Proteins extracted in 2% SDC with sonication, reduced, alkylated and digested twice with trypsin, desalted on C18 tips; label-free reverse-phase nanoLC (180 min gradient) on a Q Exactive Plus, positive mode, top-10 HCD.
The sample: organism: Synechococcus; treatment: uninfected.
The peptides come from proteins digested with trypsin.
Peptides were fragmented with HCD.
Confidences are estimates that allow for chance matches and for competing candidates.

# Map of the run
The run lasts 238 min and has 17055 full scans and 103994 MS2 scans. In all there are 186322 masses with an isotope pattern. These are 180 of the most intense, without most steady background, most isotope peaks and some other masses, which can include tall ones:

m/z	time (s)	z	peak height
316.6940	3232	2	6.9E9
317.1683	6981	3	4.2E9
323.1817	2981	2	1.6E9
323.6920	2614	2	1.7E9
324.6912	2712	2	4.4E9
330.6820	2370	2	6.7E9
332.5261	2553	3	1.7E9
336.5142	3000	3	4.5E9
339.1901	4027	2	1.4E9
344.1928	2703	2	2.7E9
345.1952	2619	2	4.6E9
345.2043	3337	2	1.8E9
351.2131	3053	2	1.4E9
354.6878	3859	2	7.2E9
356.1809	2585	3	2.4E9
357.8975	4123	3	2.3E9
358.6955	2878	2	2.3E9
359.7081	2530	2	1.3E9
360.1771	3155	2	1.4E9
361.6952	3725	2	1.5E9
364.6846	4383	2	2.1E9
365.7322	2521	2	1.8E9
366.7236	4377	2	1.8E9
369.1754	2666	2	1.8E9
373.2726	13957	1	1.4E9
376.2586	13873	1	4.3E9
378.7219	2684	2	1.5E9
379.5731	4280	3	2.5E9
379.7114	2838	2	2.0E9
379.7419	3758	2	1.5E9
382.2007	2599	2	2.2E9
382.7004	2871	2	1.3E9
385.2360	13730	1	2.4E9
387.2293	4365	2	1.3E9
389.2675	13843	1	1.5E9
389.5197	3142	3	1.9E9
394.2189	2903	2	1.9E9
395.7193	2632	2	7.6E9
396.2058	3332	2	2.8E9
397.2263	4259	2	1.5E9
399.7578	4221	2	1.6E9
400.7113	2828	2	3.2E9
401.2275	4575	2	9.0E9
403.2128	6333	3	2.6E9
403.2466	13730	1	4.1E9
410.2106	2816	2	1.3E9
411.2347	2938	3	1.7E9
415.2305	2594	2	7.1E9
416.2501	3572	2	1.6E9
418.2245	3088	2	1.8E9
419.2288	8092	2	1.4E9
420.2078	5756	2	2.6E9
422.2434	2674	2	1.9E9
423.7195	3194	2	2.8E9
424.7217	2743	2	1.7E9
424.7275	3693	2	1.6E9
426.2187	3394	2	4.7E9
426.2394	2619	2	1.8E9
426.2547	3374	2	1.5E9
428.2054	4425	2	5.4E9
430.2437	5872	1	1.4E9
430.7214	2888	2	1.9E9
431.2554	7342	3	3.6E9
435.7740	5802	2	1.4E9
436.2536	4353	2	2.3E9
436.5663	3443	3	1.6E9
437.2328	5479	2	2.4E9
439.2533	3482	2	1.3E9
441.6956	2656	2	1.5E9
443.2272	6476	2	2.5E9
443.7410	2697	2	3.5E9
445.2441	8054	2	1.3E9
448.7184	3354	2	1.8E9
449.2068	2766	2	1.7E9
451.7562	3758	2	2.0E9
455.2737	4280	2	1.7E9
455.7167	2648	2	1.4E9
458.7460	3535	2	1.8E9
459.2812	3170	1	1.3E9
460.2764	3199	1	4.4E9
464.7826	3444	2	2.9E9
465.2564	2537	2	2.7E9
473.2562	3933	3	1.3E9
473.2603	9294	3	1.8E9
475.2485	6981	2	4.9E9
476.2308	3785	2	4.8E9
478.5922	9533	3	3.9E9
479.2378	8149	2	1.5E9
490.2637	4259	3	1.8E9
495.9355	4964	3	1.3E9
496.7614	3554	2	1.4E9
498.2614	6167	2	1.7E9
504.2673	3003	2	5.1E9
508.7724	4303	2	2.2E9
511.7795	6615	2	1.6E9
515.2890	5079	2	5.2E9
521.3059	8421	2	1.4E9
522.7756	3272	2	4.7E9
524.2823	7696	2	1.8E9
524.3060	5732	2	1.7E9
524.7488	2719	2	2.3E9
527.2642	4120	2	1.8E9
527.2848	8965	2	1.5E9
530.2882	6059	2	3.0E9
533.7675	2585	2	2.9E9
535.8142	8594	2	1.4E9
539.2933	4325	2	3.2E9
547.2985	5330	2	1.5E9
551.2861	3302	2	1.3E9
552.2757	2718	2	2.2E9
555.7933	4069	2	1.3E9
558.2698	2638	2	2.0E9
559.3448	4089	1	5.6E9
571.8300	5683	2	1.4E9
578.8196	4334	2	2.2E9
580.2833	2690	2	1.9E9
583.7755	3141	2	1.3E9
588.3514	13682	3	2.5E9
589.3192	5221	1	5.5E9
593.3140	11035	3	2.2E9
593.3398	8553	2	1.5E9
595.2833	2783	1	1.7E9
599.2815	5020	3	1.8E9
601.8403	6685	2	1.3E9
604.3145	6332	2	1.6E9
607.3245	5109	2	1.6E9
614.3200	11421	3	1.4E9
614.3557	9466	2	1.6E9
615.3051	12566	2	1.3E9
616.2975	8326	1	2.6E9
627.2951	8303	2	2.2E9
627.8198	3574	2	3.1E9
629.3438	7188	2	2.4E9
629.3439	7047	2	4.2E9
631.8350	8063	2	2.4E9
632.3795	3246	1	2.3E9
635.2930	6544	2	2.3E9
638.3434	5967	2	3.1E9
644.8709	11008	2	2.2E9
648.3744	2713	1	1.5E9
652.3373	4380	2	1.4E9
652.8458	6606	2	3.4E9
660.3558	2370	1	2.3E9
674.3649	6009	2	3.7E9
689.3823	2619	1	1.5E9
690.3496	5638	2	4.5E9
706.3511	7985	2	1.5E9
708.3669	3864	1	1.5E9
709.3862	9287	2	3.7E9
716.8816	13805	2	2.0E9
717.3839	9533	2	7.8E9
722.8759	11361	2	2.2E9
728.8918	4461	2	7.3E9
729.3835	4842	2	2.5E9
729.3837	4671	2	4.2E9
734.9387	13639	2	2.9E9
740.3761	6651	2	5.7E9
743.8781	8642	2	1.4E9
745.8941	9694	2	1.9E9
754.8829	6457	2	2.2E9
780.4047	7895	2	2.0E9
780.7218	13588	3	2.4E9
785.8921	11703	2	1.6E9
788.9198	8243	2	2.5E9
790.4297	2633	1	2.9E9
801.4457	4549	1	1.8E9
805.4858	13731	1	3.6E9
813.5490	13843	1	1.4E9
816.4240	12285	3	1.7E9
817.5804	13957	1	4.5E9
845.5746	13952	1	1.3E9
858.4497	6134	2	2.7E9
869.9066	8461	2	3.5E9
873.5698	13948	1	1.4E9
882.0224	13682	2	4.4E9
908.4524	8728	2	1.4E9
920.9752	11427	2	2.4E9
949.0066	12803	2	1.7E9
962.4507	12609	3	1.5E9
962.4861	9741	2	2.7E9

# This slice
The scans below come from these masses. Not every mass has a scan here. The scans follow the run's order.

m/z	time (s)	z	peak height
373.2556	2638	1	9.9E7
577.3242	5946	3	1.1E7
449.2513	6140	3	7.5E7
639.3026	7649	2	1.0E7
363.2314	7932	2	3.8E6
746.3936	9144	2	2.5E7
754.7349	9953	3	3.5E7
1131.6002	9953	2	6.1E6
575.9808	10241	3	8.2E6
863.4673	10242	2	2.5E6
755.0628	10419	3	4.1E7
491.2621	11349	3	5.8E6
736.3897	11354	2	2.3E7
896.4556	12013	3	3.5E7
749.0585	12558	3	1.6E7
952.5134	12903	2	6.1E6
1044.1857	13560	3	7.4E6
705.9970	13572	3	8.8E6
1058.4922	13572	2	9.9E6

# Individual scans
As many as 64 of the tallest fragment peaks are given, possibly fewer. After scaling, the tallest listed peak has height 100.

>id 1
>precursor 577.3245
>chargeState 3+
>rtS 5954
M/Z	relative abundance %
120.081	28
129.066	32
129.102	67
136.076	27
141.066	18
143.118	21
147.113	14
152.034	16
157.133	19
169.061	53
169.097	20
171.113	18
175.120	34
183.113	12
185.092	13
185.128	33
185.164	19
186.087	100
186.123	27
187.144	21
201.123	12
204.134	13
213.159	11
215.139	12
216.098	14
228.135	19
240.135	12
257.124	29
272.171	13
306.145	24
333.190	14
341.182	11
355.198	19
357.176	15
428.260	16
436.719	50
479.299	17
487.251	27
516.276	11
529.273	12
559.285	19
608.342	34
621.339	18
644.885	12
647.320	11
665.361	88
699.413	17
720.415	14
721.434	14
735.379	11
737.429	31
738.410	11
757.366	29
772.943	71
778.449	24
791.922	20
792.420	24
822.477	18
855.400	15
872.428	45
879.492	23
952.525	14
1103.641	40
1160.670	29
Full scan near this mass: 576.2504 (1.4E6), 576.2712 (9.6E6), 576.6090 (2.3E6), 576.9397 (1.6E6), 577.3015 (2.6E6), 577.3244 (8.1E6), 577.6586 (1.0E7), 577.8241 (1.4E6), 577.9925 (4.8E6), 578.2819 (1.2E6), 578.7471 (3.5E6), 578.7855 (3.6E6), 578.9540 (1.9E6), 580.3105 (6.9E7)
What it could be:
1) GQAGQKPALTIGEFK[Carbamidomethyl]K	fair, 70%
2) anything else	speculative, 30%
Assigned peaks:
147.113  y(1)
479.299  y(3)
608.342  y(4)
665.361  y(5)
778.449  y(6)
879.492  y(7)
1160.670  y(10)
644.885  y(11) 2+
737.429  y(13) 2+
772.943  y(14) 2+
186.087  b(2)
257.124  b(3)
952.525  b(10)
129.102  y(1)-H2O
169.061  b(2)-NH3
120.081  immonium F

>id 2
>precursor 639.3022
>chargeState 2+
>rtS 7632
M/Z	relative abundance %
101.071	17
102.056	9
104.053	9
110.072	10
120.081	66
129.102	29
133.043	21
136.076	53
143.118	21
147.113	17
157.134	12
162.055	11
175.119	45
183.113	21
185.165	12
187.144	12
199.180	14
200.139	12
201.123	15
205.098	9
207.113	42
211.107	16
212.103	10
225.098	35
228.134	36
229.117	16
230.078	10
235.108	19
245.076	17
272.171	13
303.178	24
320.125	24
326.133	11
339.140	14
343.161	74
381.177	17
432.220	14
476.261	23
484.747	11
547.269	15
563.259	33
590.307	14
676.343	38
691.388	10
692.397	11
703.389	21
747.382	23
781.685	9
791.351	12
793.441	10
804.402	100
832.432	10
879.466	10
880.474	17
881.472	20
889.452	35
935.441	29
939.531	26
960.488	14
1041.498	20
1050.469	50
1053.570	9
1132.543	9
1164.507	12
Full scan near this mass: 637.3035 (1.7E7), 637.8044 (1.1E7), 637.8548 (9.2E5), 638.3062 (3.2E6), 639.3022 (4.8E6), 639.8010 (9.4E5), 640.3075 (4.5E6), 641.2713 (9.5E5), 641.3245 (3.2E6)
What it could be:
1) LNDMGALMEQR	firm, 99%
Assigned peaks:
175.119  y(1)
303.178  y(2)
432.220  y(3)
563.259  y(4)
676.343  y(5)
747.382  y(6)
804.402  y(7)
935.441  y(8)
1050.469  y(9)
1164.507  y(10)
228.134  b(2)
343.161  b(3)
211.107  b(2)-NH3
326.133  b(3)-NH3
200.139  a(2)
101.071  immonium Q
102.056  immonium E
104.053  immonium M

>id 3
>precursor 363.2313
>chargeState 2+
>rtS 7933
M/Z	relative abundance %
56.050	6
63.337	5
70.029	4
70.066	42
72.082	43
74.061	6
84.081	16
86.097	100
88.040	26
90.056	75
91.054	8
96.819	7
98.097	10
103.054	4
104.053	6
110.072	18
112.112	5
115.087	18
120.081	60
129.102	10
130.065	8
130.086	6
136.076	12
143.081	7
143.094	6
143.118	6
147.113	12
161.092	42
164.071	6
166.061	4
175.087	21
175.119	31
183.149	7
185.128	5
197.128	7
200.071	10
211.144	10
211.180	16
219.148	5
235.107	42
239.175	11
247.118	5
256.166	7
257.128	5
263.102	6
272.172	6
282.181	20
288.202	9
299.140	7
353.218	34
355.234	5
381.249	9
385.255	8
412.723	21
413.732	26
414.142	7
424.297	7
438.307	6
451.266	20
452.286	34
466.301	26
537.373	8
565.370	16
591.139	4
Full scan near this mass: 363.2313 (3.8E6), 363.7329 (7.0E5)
What it could be:
1) VPLAALAA	firm, 98%
Assigned peaks:
90.056  y(1)
161.092  y(2)
197.128  b(2)
381.249  b(4)
452.286  b(5)
565.370  b(6)
143.081  y(2)-H2O
256.166  y(3)-H2O
537.373  a(6)
282.181  internal-PLA
353.218  internal-PLAA
466.301  internal-PLAAL
70.066  immonium P
72.082  immonium V
86.097  immonium L/I

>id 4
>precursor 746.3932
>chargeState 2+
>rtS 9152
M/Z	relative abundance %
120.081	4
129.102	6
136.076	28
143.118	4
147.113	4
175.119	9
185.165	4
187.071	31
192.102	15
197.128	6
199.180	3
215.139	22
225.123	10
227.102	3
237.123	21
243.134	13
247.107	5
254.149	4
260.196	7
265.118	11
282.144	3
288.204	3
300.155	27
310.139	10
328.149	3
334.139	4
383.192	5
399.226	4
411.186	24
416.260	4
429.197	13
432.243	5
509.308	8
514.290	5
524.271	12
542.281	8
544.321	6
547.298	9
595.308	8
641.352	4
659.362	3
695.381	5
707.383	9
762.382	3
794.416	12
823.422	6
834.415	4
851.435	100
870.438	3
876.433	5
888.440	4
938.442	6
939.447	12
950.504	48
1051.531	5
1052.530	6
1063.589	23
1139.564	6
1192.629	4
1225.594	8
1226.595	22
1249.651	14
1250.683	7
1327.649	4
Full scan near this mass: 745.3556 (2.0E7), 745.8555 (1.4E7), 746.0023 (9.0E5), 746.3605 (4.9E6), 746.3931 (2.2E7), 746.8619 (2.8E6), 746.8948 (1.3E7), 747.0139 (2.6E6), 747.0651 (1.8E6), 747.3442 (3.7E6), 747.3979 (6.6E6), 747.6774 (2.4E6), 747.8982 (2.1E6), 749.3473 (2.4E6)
What it could be:
1) ELGELVGSYQQLR	firm, 99%
Assigned peaks:
175.119  y(1)
288.204  y(2)
416.260  y(3)
544.321  y(4)
707.383  y(5)
794.416  y(6)
851.435  y(7)
950.504  y(8)
1063.589  y(9)
1192.629  y(10)
1249.651  y(11)
243.134  b(2)
300.155  b(3)
429.197  b(4)
542.281  b(5)
641.352  b(6)
834.415  y(7)-NH3
225.123  b(2)-H2O
282.144  b(3)-H2O
411.186  b(4)-H2O
524.271  b(5)-H2O
215.139  a(2)
514.290  a(5)
187.071  internal-GE
399.226  internal-GELV
136.076  immonium Y
Likely interfering peptide: YTSSLDEVYGDLK/2 at m/z 745.36, with y(1) 147.113, y(2) 260.196, b(2) 265.118, y(4) 432.243, y(5) 595.308, y(7) 823.422, y(8) 938.442, y(9) 1051.531, y(11) 1225.594

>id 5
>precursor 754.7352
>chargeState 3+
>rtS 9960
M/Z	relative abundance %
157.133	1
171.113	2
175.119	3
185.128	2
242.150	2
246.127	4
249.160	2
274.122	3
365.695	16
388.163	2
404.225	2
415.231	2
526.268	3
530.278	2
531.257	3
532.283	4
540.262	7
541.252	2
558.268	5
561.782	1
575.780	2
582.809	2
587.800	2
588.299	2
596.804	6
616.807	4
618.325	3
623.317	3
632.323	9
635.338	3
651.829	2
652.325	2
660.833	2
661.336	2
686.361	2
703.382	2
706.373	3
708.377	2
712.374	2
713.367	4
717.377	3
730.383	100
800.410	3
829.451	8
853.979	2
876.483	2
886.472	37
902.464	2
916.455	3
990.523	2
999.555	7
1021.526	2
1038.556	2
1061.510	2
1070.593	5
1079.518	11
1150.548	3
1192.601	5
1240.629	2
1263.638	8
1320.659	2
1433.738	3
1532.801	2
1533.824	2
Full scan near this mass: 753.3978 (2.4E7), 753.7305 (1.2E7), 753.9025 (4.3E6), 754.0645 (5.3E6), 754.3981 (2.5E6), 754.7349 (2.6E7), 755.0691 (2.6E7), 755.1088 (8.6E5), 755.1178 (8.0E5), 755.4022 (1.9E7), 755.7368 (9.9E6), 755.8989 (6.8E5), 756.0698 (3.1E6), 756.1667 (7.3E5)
What it could be:
1) C[Carbamidomethyl]LNGLKETYIALGVPTQSAAR	firm, 99%
Assigned peaks:
175.119  y(1)
404.225  y(4)
532.283  y(5)
730.383  y(7)
365.695  y(7) 2+
829.451  y(8)
415.231  y(8) 2+
886.472  y(9)
999.555  y(10)
1070.593  y(11)
274.122  b(2)
388.163  b(3)
558.268  b(5)
686.361  b(6)
916.455  b(8)
1079.518  b(9)
540.262  b(9) 2+
1192.601  b(10)
596.804  b(10) 2+
1263.638  b(11)
632.323  b(11) 2+
1433.738  b(13)
717.377  b(13) 2+
1532.801  b(14)
712.374  y(7)-H2O
1061.510  b(9)-H2O
531.257  b(9)-H2O 2+
587.800  b(10)-H2O 2+
623.317  b(11)-H2O 2+
708.377  b(13)-H2O 2+
246.127  a(2)
530.278  a(5)
157.133  internal-IA-CO
171.113  internal-GL
185.128  internal-IA
242.150  internal-ALG
588.299  b(10)-H2O 2+ M+1

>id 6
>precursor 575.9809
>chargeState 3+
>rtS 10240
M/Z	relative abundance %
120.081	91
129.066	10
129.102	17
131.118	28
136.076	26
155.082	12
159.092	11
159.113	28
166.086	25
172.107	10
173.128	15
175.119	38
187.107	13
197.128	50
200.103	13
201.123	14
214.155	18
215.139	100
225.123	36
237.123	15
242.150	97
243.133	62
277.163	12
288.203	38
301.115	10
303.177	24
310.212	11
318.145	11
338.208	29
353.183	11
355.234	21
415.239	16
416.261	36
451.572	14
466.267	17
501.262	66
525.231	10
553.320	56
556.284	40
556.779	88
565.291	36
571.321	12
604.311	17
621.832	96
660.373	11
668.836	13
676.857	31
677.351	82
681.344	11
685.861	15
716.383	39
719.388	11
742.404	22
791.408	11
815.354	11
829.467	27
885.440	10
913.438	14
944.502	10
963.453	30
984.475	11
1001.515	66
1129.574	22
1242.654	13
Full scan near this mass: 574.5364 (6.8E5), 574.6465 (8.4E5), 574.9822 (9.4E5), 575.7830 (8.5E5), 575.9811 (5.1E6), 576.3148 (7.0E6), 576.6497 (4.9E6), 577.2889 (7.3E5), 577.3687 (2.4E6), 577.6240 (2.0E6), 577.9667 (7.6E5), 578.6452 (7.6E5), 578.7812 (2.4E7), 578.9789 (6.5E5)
What it could be:
1) ELLQLQGDLYHLQR	firm, 99%
Assigned peaks:
175.119  y(1)
303.177  y(2)
416.261  y(3)
553.320  y(4)
277.163  y(4) 2+
716.383  y(5)
829.467  y(6)
415.239  y(6) 2+
944.502  y(7)
1001.515  y(8)
501.262  y(8) 2+
1129.574  y(9)
565.291  y(9) 2+
1242.654  y(10)
621.832  y(10) 2+
685.861  y(11) 2+
742.404  y(12) 2+
243.133  b(2)
556.284  y(9)-H2O 2+
556.779  y(9)-NH3 2+
676.857  y(11)-H2O 2+
677.351  y(11)-NH3 2+
225.123  b(2)-H2O
338.208  b(3)-H2O
466.267  b(4)-H2O
215.139  a(2)
214.155  internal-LQ-CO
242.150  internal-LQ
301.115  internal-QGD
355.234  internal-LLQ
136.076  immonium Y

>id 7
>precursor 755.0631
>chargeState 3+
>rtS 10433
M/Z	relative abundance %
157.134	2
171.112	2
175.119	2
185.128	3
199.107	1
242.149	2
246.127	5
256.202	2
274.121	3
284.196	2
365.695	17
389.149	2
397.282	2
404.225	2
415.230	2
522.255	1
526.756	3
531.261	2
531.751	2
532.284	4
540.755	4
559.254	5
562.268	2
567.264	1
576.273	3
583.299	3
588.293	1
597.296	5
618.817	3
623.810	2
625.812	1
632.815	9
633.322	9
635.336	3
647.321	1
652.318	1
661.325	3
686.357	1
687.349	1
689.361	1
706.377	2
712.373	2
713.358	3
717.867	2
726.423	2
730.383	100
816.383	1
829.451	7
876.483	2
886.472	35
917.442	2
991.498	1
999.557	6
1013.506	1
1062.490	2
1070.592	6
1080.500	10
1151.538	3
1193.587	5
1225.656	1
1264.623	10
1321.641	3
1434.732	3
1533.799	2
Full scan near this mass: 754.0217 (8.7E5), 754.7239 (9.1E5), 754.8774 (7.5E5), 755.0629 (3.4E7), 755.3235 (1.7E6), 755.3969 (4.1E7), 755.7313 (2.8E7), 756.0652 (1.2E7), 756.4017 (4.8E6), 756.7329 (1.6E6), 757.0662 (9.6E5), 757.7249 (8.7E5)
Compared with scan 5, this peptide measures about 0.98 Da heavier. Shared peaks include that scan's y(5), y(7), y(7) 2+, y(8), y(8) 2+, y(9), y(10) and y(11). Shifted by that mass: scan 5's b(3) to 389.149, b(5) to 559.254, b(6) to 687.349, b(8) to 917.442, b(9) to 1080.500.
What it could be:
1) C[Carbamidomethyl]LN[Deamidated]GLKETYIALGVPTQSAAR	firm, 99%
Assigned peaks:
175.119  y(1)
404.225  y(4)
532.284  y(5)
730.383  y(7)
365.695  y(7) 2+
829.451  y(8)
415.230  y(8) 2+
886.472  y(9)
999.557  y(10)
1070.592  y(11)
274.121  b(2)
389.149  b(3)
559.254  b(5)
687.349  b(6)
917.442  b(8)
1080.500  b(9)
540.755  b(9) 2+
1193.587  b(10)
597.296  b(10) 2+
1264.623  b(11)
632.815  b(11) 2+
689.361  b(12) 2+
1434.732  b(13)
717.867  b(13) 2+
1533.799  b(14)
712.373  y(7)-H2O
713.358  y(7)-NH3
1062.490  b(9)-H2O
531.751  b(9)-H2O 2+
588.293  b(10)-H2O 2+
623.810  b(11)-H2O 2+
246.127  a(2)
531.261  a(5)
157.134  internal-IA-CO
171.112  internal-GL
185.128  internal-IA
199.107  internal-PT
242.149  internal-ALG
522.255  internal-KETY
633.322  b(11) 2+ M+1

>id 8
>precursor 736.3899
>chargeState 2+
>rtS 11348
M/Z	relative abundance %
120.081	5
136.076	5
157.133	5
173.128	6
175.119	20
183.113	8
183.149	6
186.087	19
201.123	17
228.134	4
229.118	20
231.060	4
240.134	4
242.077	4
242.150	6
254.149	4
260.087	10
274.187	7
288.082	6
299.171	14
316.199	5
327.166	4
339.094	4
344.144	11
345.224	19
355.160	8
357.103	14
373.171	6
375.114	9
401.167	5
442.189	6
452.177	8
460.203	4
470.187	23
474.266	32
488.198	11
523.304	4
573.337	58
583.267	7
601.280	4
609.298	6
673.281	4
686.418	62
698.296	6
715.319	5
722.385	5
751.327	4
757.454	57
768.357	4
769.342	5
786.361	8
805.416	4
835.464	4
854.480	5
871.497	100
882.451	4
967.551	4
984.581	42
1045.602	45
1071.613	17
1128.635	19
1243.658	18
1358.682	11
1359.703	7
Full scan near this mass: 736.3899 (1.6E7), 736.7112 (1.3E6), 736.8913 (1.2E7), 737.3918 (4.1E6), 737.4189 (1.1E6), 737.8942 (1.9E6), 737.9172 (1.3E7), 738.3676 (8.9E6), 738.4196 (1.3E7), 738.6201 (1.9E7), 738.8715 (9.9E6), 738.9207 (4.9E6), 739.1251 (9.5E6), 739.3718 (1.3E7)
What it could be:
1) LDDGSLNAIVEAVR	firm, 99%
Assigned peaks:
175.119  y(1)
274.187  y(2)
345.224  y(3)
474.266  y(4)
573.337  y(5)
686.418  y(6)
757.454  y(7)
871.497  y(8)
984.581  y(9)
1071.613  y(10)
1128.635  y(11)
1243.658  y(12)
1358.682  y(13)
229.118  b(2)
344.144  b(3)
401.167  b(4)
488.198  b(5)
601.280  b(6)
715.319  b(7)
786.361  b(8)
967.551  y(9)-NH3
470.187  b(5)-H2O
583.267  b(6)-H2O
698.296  b(7)-NH3
768.357  b(8)-H2O
201.123  a(2)
373.171  a(4)
460.203  a(5)
186.087  internal-NA
228.134  internal-LN
231.060  internal-DD
242.077  internal-DGS-H2O
260.087  internal-DGS
288.082  internal-DDG
299.171  internal-LNA
375.114  internal-DDGS

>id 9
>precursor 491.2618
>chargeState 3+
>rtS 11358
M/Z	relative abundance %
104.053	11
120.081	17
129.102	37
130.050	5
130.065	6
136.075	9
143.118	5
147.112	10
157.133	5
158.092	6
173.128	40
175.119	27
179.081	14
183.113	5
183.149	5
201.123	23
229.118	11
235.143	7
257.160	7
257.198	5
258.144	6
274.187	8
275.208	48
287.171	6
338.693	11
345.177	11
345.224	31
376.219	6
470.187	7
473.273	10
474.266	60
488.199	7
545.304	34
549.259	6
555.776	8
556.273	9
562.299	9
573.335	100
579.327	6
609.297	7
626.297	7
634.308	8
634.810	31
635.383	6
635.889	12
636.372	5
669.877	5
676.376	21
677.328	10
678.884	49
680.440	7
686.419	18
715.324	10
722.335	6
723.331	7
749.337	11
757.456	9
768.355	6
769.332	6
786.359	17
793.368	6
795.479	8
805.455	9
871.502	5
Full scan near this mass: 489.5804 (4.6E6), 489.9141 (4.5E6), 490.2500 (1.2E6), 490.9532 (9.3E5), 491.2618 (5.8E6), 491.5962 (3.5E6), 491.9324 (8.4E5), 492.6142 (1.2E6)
The same neutral mass as scan 8, in a different charge state and at about the same time. The peaks in common include scan 8's y(1), y(2), y(3), y(4), y(5), y(6), y(7) and y(8).
What it could be:
1) LDDGSLNAIVEAVR	firm, 99%
Assigned peaks:
175.119  y(1)
274.187  y(2)
345.224  y(3)
474.266  y(4)
573.335  y(5)
287.171  y(5) 2+
686.419  y(6)
757.456  y(7)
871.502  y(8)
229.118  b(2)
488.199  b(5)
715.324  b(7)
786.359  b(8)
158.092  y(1)-NH3
257.160  y(2)-NH3
470.187  b(5)-H2O
768.355  b(8)-H2O
769.332  b(8)-NH3
201.123  a(2)
258.144  internal-GSL
Likely interfering peptide: LSLRPLLDWTQK/3 at m/z 490.62, with y(1) 147.112, y(3) 376.219, y(4) 562.299, y(5) 677.328, b(6) 680.440

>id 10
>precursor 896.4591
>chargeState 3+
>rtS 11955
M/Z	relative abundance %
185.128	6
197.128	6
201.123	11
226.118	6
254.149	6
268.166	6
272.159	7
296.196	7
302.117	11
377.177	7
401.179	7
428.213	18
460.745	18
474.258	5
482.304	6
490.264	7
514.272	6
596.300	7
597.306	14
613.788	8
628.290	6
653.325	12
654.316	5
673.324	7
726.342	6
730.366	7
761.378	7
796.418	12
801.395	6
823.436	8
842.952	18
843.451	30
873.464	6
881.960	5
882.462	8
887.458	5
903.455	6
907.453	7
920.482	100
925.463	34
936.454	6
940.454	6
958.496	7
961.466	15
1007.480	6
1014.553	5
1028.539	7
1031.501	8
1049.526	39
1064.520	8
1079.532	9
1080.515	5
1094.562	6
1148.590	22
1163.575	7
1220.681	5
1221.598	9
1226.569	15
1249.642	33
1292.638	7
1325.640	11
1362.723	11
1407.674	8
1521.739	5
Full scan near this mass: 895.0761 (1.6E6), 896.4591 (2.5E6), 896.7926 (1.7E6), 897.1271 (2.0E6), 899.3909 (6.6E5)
What it could be:
1) LGEQPASLEPGM[Oxidation]VLTVEPGLYISDR	firm, 99%
Assigned peaks:
377.177  y(3)
490.264  y(4)
653.325  y(5)
823.436  y(7)
920.482  y(8)
460.745  y(8) 2+
1049.526  y(9)
1148.590  y(10)
1249.642  y(11)
1362.723  y(12)
881.960  y(16) 2+
428.213  b(4)
596.300  b(6)
796.418  b(8)
925.463  b(9)
1079.532  b(11)
1226.569  b(12)
1325.640  b(13)
903.455  y(8)-NH3
907.453  b(9)-H2O
272.159  a(3)
201.123  internal-SL
226.118  internal-QP
268.166  internal-PGL
302.117  internal-PGM[Oxidation]
514.272  internal-PGM[Oxidation]VL
882.462  y(16) 2+ M+1

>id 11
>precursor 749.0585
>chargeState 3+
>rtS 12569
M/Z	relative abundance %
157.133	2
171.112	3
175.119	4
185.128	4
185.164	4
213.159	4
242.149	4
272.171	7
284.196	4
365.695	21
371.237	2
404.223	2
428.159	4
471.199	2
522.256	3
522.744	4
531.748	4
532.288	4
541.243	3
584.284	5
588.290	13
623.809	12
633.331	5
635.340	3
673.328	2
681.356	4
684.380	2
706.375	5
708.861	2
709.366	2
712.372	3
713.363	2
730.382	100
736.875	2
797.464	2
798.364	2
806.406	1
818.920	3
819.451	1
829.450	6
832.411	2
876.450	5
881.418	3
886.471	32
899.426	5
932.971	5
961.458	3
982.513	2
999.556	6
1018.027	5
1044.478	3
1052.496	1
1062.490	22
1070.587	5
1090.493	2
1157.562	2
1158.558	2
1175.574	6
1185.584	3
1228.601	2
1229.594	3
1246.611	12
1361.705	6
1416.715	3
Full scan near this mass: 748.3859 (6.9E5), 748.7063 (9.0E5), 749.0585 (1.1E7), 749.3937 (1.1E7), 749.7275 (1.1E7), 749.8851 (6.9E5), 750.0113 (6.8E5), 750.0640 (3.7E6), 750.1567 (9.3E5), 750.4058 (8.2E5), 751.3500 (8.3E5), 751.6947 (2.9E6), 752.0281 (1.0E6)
Against scan 5, this peptide measures about 17.03 Da lighter. Shared peaks include scan 5's y(4), y(5), y(7), y(7) 2+, y(8), y(9), y(10) and y(11). Shifted by that mass, divided by the ion's charge: that scan's b(5) to 541.243, b(8) to 899.426, b(9) to 1062.490, b(9) 2+ to 531.748, b(10) to 1175.574.
What it could be:
1) C[Carbamidomethyl]LN[Ammonia-loss]GLKETYIALGVPTQSAAR	fair, 70%
2) anything else	speculative, 30%
Assigned peaks:
175.119  y(1)
404.223  y(4)
532.288  y(5)
633.331  y(6)
730.382  y(7)
365.695  y(7) 2+
829.450  y(8)
886.471  y(9)
999.556  y(10)
1070.587  y(11)
428.159  b(4)
541.243  b(5)
899.426  b(8)
1062.490  b(9)
531.748  b(9) 2+
1175.574  b(10)
588.290  b(10) 2+
1246.611  b(11)
623.809  b(11) 2+
1416.715  b(13)
708.861  b(13) 2+
712.372  y(7)-H2O
713.363  y(7)-NH3
881.418  b(8)-H2O
1044.478  b(9)-H2O
522.744  b(9)-H2O 2+
1157.562  b(10)-H2O
1228.601  b(11)-H2O
1229.594  b(11)-NH3
157.133  internal-IA-CO
171.112  internal-GL
185.128  internal-IA
242.149  internal-ALG
522.256  internal-KETY
709.366  b(13) 2+ M+1
1158.558  b(10)-H2O M+1

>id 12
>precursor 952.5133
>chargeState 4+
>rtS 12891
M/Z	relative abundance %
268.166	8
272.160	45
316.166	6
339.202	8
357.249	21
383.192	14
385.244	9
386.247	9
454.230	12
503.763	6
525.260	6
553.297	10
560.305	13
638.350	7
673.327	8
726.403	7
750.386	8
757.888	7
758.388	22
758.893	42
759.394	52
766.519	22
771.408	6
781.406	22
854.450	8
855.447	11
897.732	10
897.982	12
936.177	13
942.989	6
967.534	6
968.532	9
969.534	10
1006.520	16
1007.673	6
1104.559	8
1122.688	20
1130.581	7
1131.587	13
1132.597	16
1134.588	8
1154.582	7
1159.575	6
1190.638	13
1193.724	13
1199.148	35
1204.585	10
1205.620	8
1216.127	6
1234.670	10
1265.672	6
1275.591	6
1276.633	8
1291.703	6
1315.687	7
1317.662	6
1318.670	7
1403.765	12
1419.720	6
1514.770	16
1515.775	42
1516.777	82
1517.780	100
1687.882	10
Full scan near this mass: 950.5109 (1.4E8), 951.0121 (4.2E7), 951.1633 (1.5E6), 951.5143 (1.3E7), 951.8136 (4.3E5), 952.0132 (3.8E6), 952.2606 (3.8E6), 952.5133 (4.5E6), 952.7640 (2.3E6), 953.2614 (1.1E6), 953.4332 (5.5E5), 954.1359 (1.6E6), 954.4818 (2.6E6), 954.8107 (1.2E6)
What it could be:
1) AFPVADAVLDPQLAPASKPEFGDFQAN[Deamidated]GALPLAKPLK selected as M+2	tentative, 45%
2) anything else	tentative, 55%
Assigned peaks:
357.249  y(3)
766.519  y(7)
1007.673  y(10)
1122.688  y(11)
1193.724  y(12)
1199.148  y(23) 2+
1234.670  y(24) 2+
1403.765  y(27) 2+
936.177  y(27) 3+
316.166  b(3)
771.408  b(8)
1190.638  y(23)-NH3 2+

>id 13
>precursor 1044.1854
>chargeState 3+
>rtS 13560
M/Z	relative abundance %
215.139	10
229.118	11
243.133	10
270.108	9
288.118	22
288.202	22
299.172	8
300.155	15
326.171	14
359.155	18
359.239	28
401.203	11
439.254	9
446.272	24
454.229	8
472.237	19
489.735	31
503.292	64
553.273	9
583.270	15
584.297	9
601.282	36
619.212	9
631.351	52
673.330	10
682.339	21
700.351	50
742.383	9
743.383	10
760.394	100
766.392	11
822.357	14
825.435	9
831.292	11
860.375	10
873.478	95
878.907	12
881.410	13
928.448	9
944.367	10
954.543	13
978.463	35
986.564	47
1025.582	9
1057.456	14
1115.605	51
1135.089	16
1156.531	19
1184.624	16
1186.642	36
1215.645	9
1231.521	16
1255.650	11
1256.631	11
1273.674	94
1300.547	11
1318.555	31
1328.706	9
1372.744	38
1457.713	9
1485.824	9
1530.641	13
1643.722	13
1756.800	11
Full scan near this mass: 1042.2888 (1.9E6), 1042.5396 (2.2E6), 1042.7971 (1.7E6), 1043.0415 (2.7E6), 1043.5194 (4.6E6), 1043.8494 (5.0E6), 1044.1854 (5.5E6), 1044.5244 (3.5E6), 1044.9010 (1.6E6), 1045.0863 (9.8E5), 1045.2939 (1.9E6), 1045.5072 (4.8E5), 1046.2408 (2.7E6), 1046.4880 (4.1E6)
What it could be:
1) ASEALEVC[Carbamidomethyl]QDQSPDLLVSAEILEQGSALR selected as M+2	firm, 99%
Assigned peaks:
288.202  y(2)
359.239  y(3)
446.272  y(4)
503.292  y(5)
631.351  y(6)
760.394  y(7)
873.478  y(8)
986.564  y(9)
1115.605  y(10)
1186.642  y(11)
1273.674  y(12)
1372.744  y(13)
1485.824  y(14)
1135.089  y(21) 2+
288.118  b(3)
359.155  b(4)
472.237  b(5)
601.282  b(6)
700.351  b(7)
860.375  b(8)
1231.521  b(11)
1318.555  b(12)
1530.641  b(14)
1643.722  b(15)
1756.800  b(16)
742.383  y(7)-H2O
1255.650  y(12)-H2O
270.108  b(3)-H2O
454.229  b(5)-H2O
583.270  b(6)-H2O
682.339  b(7)-H2O
1300.547  b(12)-H2O
215.139  internal-LE-CO
229.118  internal-EV
243.133  internal-LE
326.171  internal-PDL
401.203  internal-SEAL
439.254  internal-PDLL
743.383  y(7)-H2O M+1

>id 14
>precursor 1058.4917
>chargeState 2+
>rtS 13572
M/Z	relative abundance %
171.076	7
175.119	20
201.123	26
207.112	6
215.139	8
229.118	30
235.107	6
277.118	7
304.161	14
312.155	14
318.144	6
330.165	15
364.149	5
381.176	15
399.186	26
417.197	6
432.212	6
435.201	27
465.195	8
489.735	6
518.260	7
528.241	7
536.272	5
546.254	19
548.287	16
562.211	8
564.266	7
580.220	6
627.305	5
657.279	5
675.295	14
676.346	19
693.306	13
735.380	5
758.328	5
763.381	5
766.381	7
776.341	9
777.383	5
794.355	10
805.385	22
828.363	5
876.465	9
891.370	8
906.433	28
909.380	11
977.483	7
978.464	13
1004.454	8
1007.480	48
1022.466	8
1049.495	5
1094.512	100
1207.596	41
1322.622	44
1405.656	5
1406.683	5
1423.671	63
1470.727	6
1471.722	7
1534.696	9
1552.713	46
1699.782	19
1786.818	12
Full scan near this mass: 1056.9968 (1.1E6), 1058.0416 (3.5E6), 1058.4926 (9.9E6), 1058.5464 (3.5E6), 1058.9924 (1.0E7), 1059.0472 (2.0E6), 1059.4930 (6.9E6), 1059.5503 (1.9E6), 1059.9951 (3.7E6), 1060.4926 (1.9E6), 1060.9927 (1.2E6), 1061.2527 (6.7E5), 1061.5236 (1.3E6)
What it could be:
1) DLTSFETDLSTTEQLMER	firm, 99%
Assigned peaks:
175.119  y(1)
304.161  y(2)
435.201  y(3)
548.287  y(4)
676.346  y(5)
805.385  y(6)
906.433  y(7)
1007.480  y(8)
1094.512  y(9)
1207.596  y(10)
1322.622  y(11)
1423.671  y(12)
1552.713  y(13)
1699.782  y(14)
1786.818  y(15)
229.118  b(2)
330.165  b(3)
417.197  b(4)
564.266  b(5)
693.306  b(6)
794.355  b(7)
909.380  b(8)
1022.466  b(9)
1405.656  y(12)-H2O
1534.696  y(13)-H2O
312.155  b(3)-H2O
399.186  b(4)-H2O
546.254  b(5)-H2O
675.295  b(6)-H2O
776.341  b(7)-H2O
891.370  b(8)-H2O
1004.454  b(9)-H2O
201.123  a(2)
536.272  a(5)
207.112  internal-SF-CO
215.139  internal-LT
235.107  internal-SF
277.118  internal-FE
364.149  internal-SFE
465.195  internal-TSFE

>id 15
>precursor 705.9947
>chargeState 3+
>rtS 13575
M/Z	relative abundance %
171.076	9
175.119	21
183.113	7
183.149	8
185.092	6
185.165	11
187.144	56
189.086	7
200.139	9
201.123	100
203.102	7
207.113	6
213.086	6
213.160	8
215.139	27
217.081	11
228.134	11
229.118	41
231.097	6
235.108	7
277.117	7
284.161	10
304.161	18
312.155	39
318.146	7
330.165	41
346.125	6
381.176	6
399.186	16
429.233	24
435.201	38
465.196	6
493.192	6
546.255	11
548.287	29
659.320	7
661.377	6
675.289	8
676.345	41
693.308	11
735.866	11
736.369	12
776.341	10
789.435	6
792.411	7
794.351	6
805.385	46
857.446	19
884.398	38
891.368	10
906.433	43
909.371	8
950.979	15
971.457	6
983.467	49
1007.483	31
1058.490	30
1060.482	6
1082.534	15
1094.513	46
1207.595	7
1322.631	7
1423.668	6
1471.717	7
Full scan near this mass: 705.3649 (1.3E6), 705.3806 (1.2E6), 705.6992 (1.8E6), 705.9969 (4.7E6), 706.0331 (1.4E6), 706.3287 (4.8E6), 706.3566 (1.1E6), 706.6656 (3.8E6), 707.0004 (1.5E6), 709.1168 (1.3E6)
Same neutral mass as scan 14, in a different charge state and at about the same time. Shared peaks include that scan's y(5), y(6), y(7), y(8), y(9), y(10), y(11) and y(12).
What it could be:
1) DLTSFETDLSTTEQLMER	firm, 99%
Assigned peaks:
175.119  y(1)
304.161  y(2)
435.201  y(3)
548.287  y(4)
676.345  y(5)
805.385  y(6)
906.433  y(7)
1007.483  y(8)
1094.513  y(9)
1207.595  y(10)
1322.631  y(11)
1423.668  y(12)
229.118  b(2)
330.165  b(3)
693.308  b(6)
794.351  b(7)
659.320  y(5)-NH3
312.155  b(3)-H2O
399.186  b(4)-H2O
546.255  b(5)-H2O
776.341  b(7)-H2O
891.368  b(8)-H2O
201.123  a(2)
1058.490  precursor 2+
171.076  internal-TS-H2O
185.092  internal-TT-H2O
187.144  internal-LT-CO
189.086  internal-TS
203.102  internal-TT
207.113  internal-SF-CO
213.086  internal-ET-H2O
215.139  internal-LT
231.097  internal-ET
235.108  internal-SF
277.117  internal-FE
346.125  internal-ETD
465.196  internal-TSFE
493.192  internal-FETD
Likely interfering peptide: DTLVVGDDTFTTK/2 at m/z 706.35, with b(2) 217.081, b(4) 429.233, y(8) 884.398, y(9) 983.467, y(10) 1082.534

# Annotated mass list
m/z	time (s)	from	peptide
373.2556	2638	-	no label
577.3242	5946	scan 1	GQAGQKPALTIGEFK[Carbamidomethyl]K (uncertain)
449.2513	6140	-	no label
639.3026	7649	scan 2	LNDMGALMEQR
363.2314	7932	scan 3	VPLAALAA
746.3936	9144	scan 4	ELGELVGSYQQLR
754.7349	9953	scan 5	C[Carbamidomethyl]LNGLKETYIALGVPTQSAAR
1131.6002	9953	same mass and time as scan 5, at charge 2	C[Carbamidomethyl]LNGLKETYIALGVPTQSAAR
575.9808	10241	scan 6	ELLQLQGDLYHLQR
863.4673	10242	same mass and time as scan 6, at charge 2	ELLQLQGDLYHLQR
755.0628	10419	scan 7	C[Carbamidomethyl]LN[Deamidated]GLKETYIALGVPTQSAAR
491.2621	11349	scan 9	LDDGSLNAIVEAVR
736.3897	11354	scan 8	LDDGSLNAIVEAVR
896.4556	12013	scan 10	LGEQPASLEPGM[Oxidation]VLTVEPGLYISDR
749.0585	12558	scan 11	C[Carbamidomethyl]LN[Ammonia-loss]GLKETYIALGVPTQSAAR (uncertain)
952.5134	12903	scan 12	AFPVADAVLDPQLAPASKPEFGDFQAN[Deamidated]GALPLAKPLK selected as M+2 (only a guess)
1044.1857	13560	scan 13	ASEALEVC[Carbamidomethyl]QDQSPDLLVSAEILEQGSALR selected as M+2
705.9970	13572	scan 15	DLTSFETDLSTTEQLMER
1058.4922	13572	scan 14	DLTSFETDLSTTEQLMER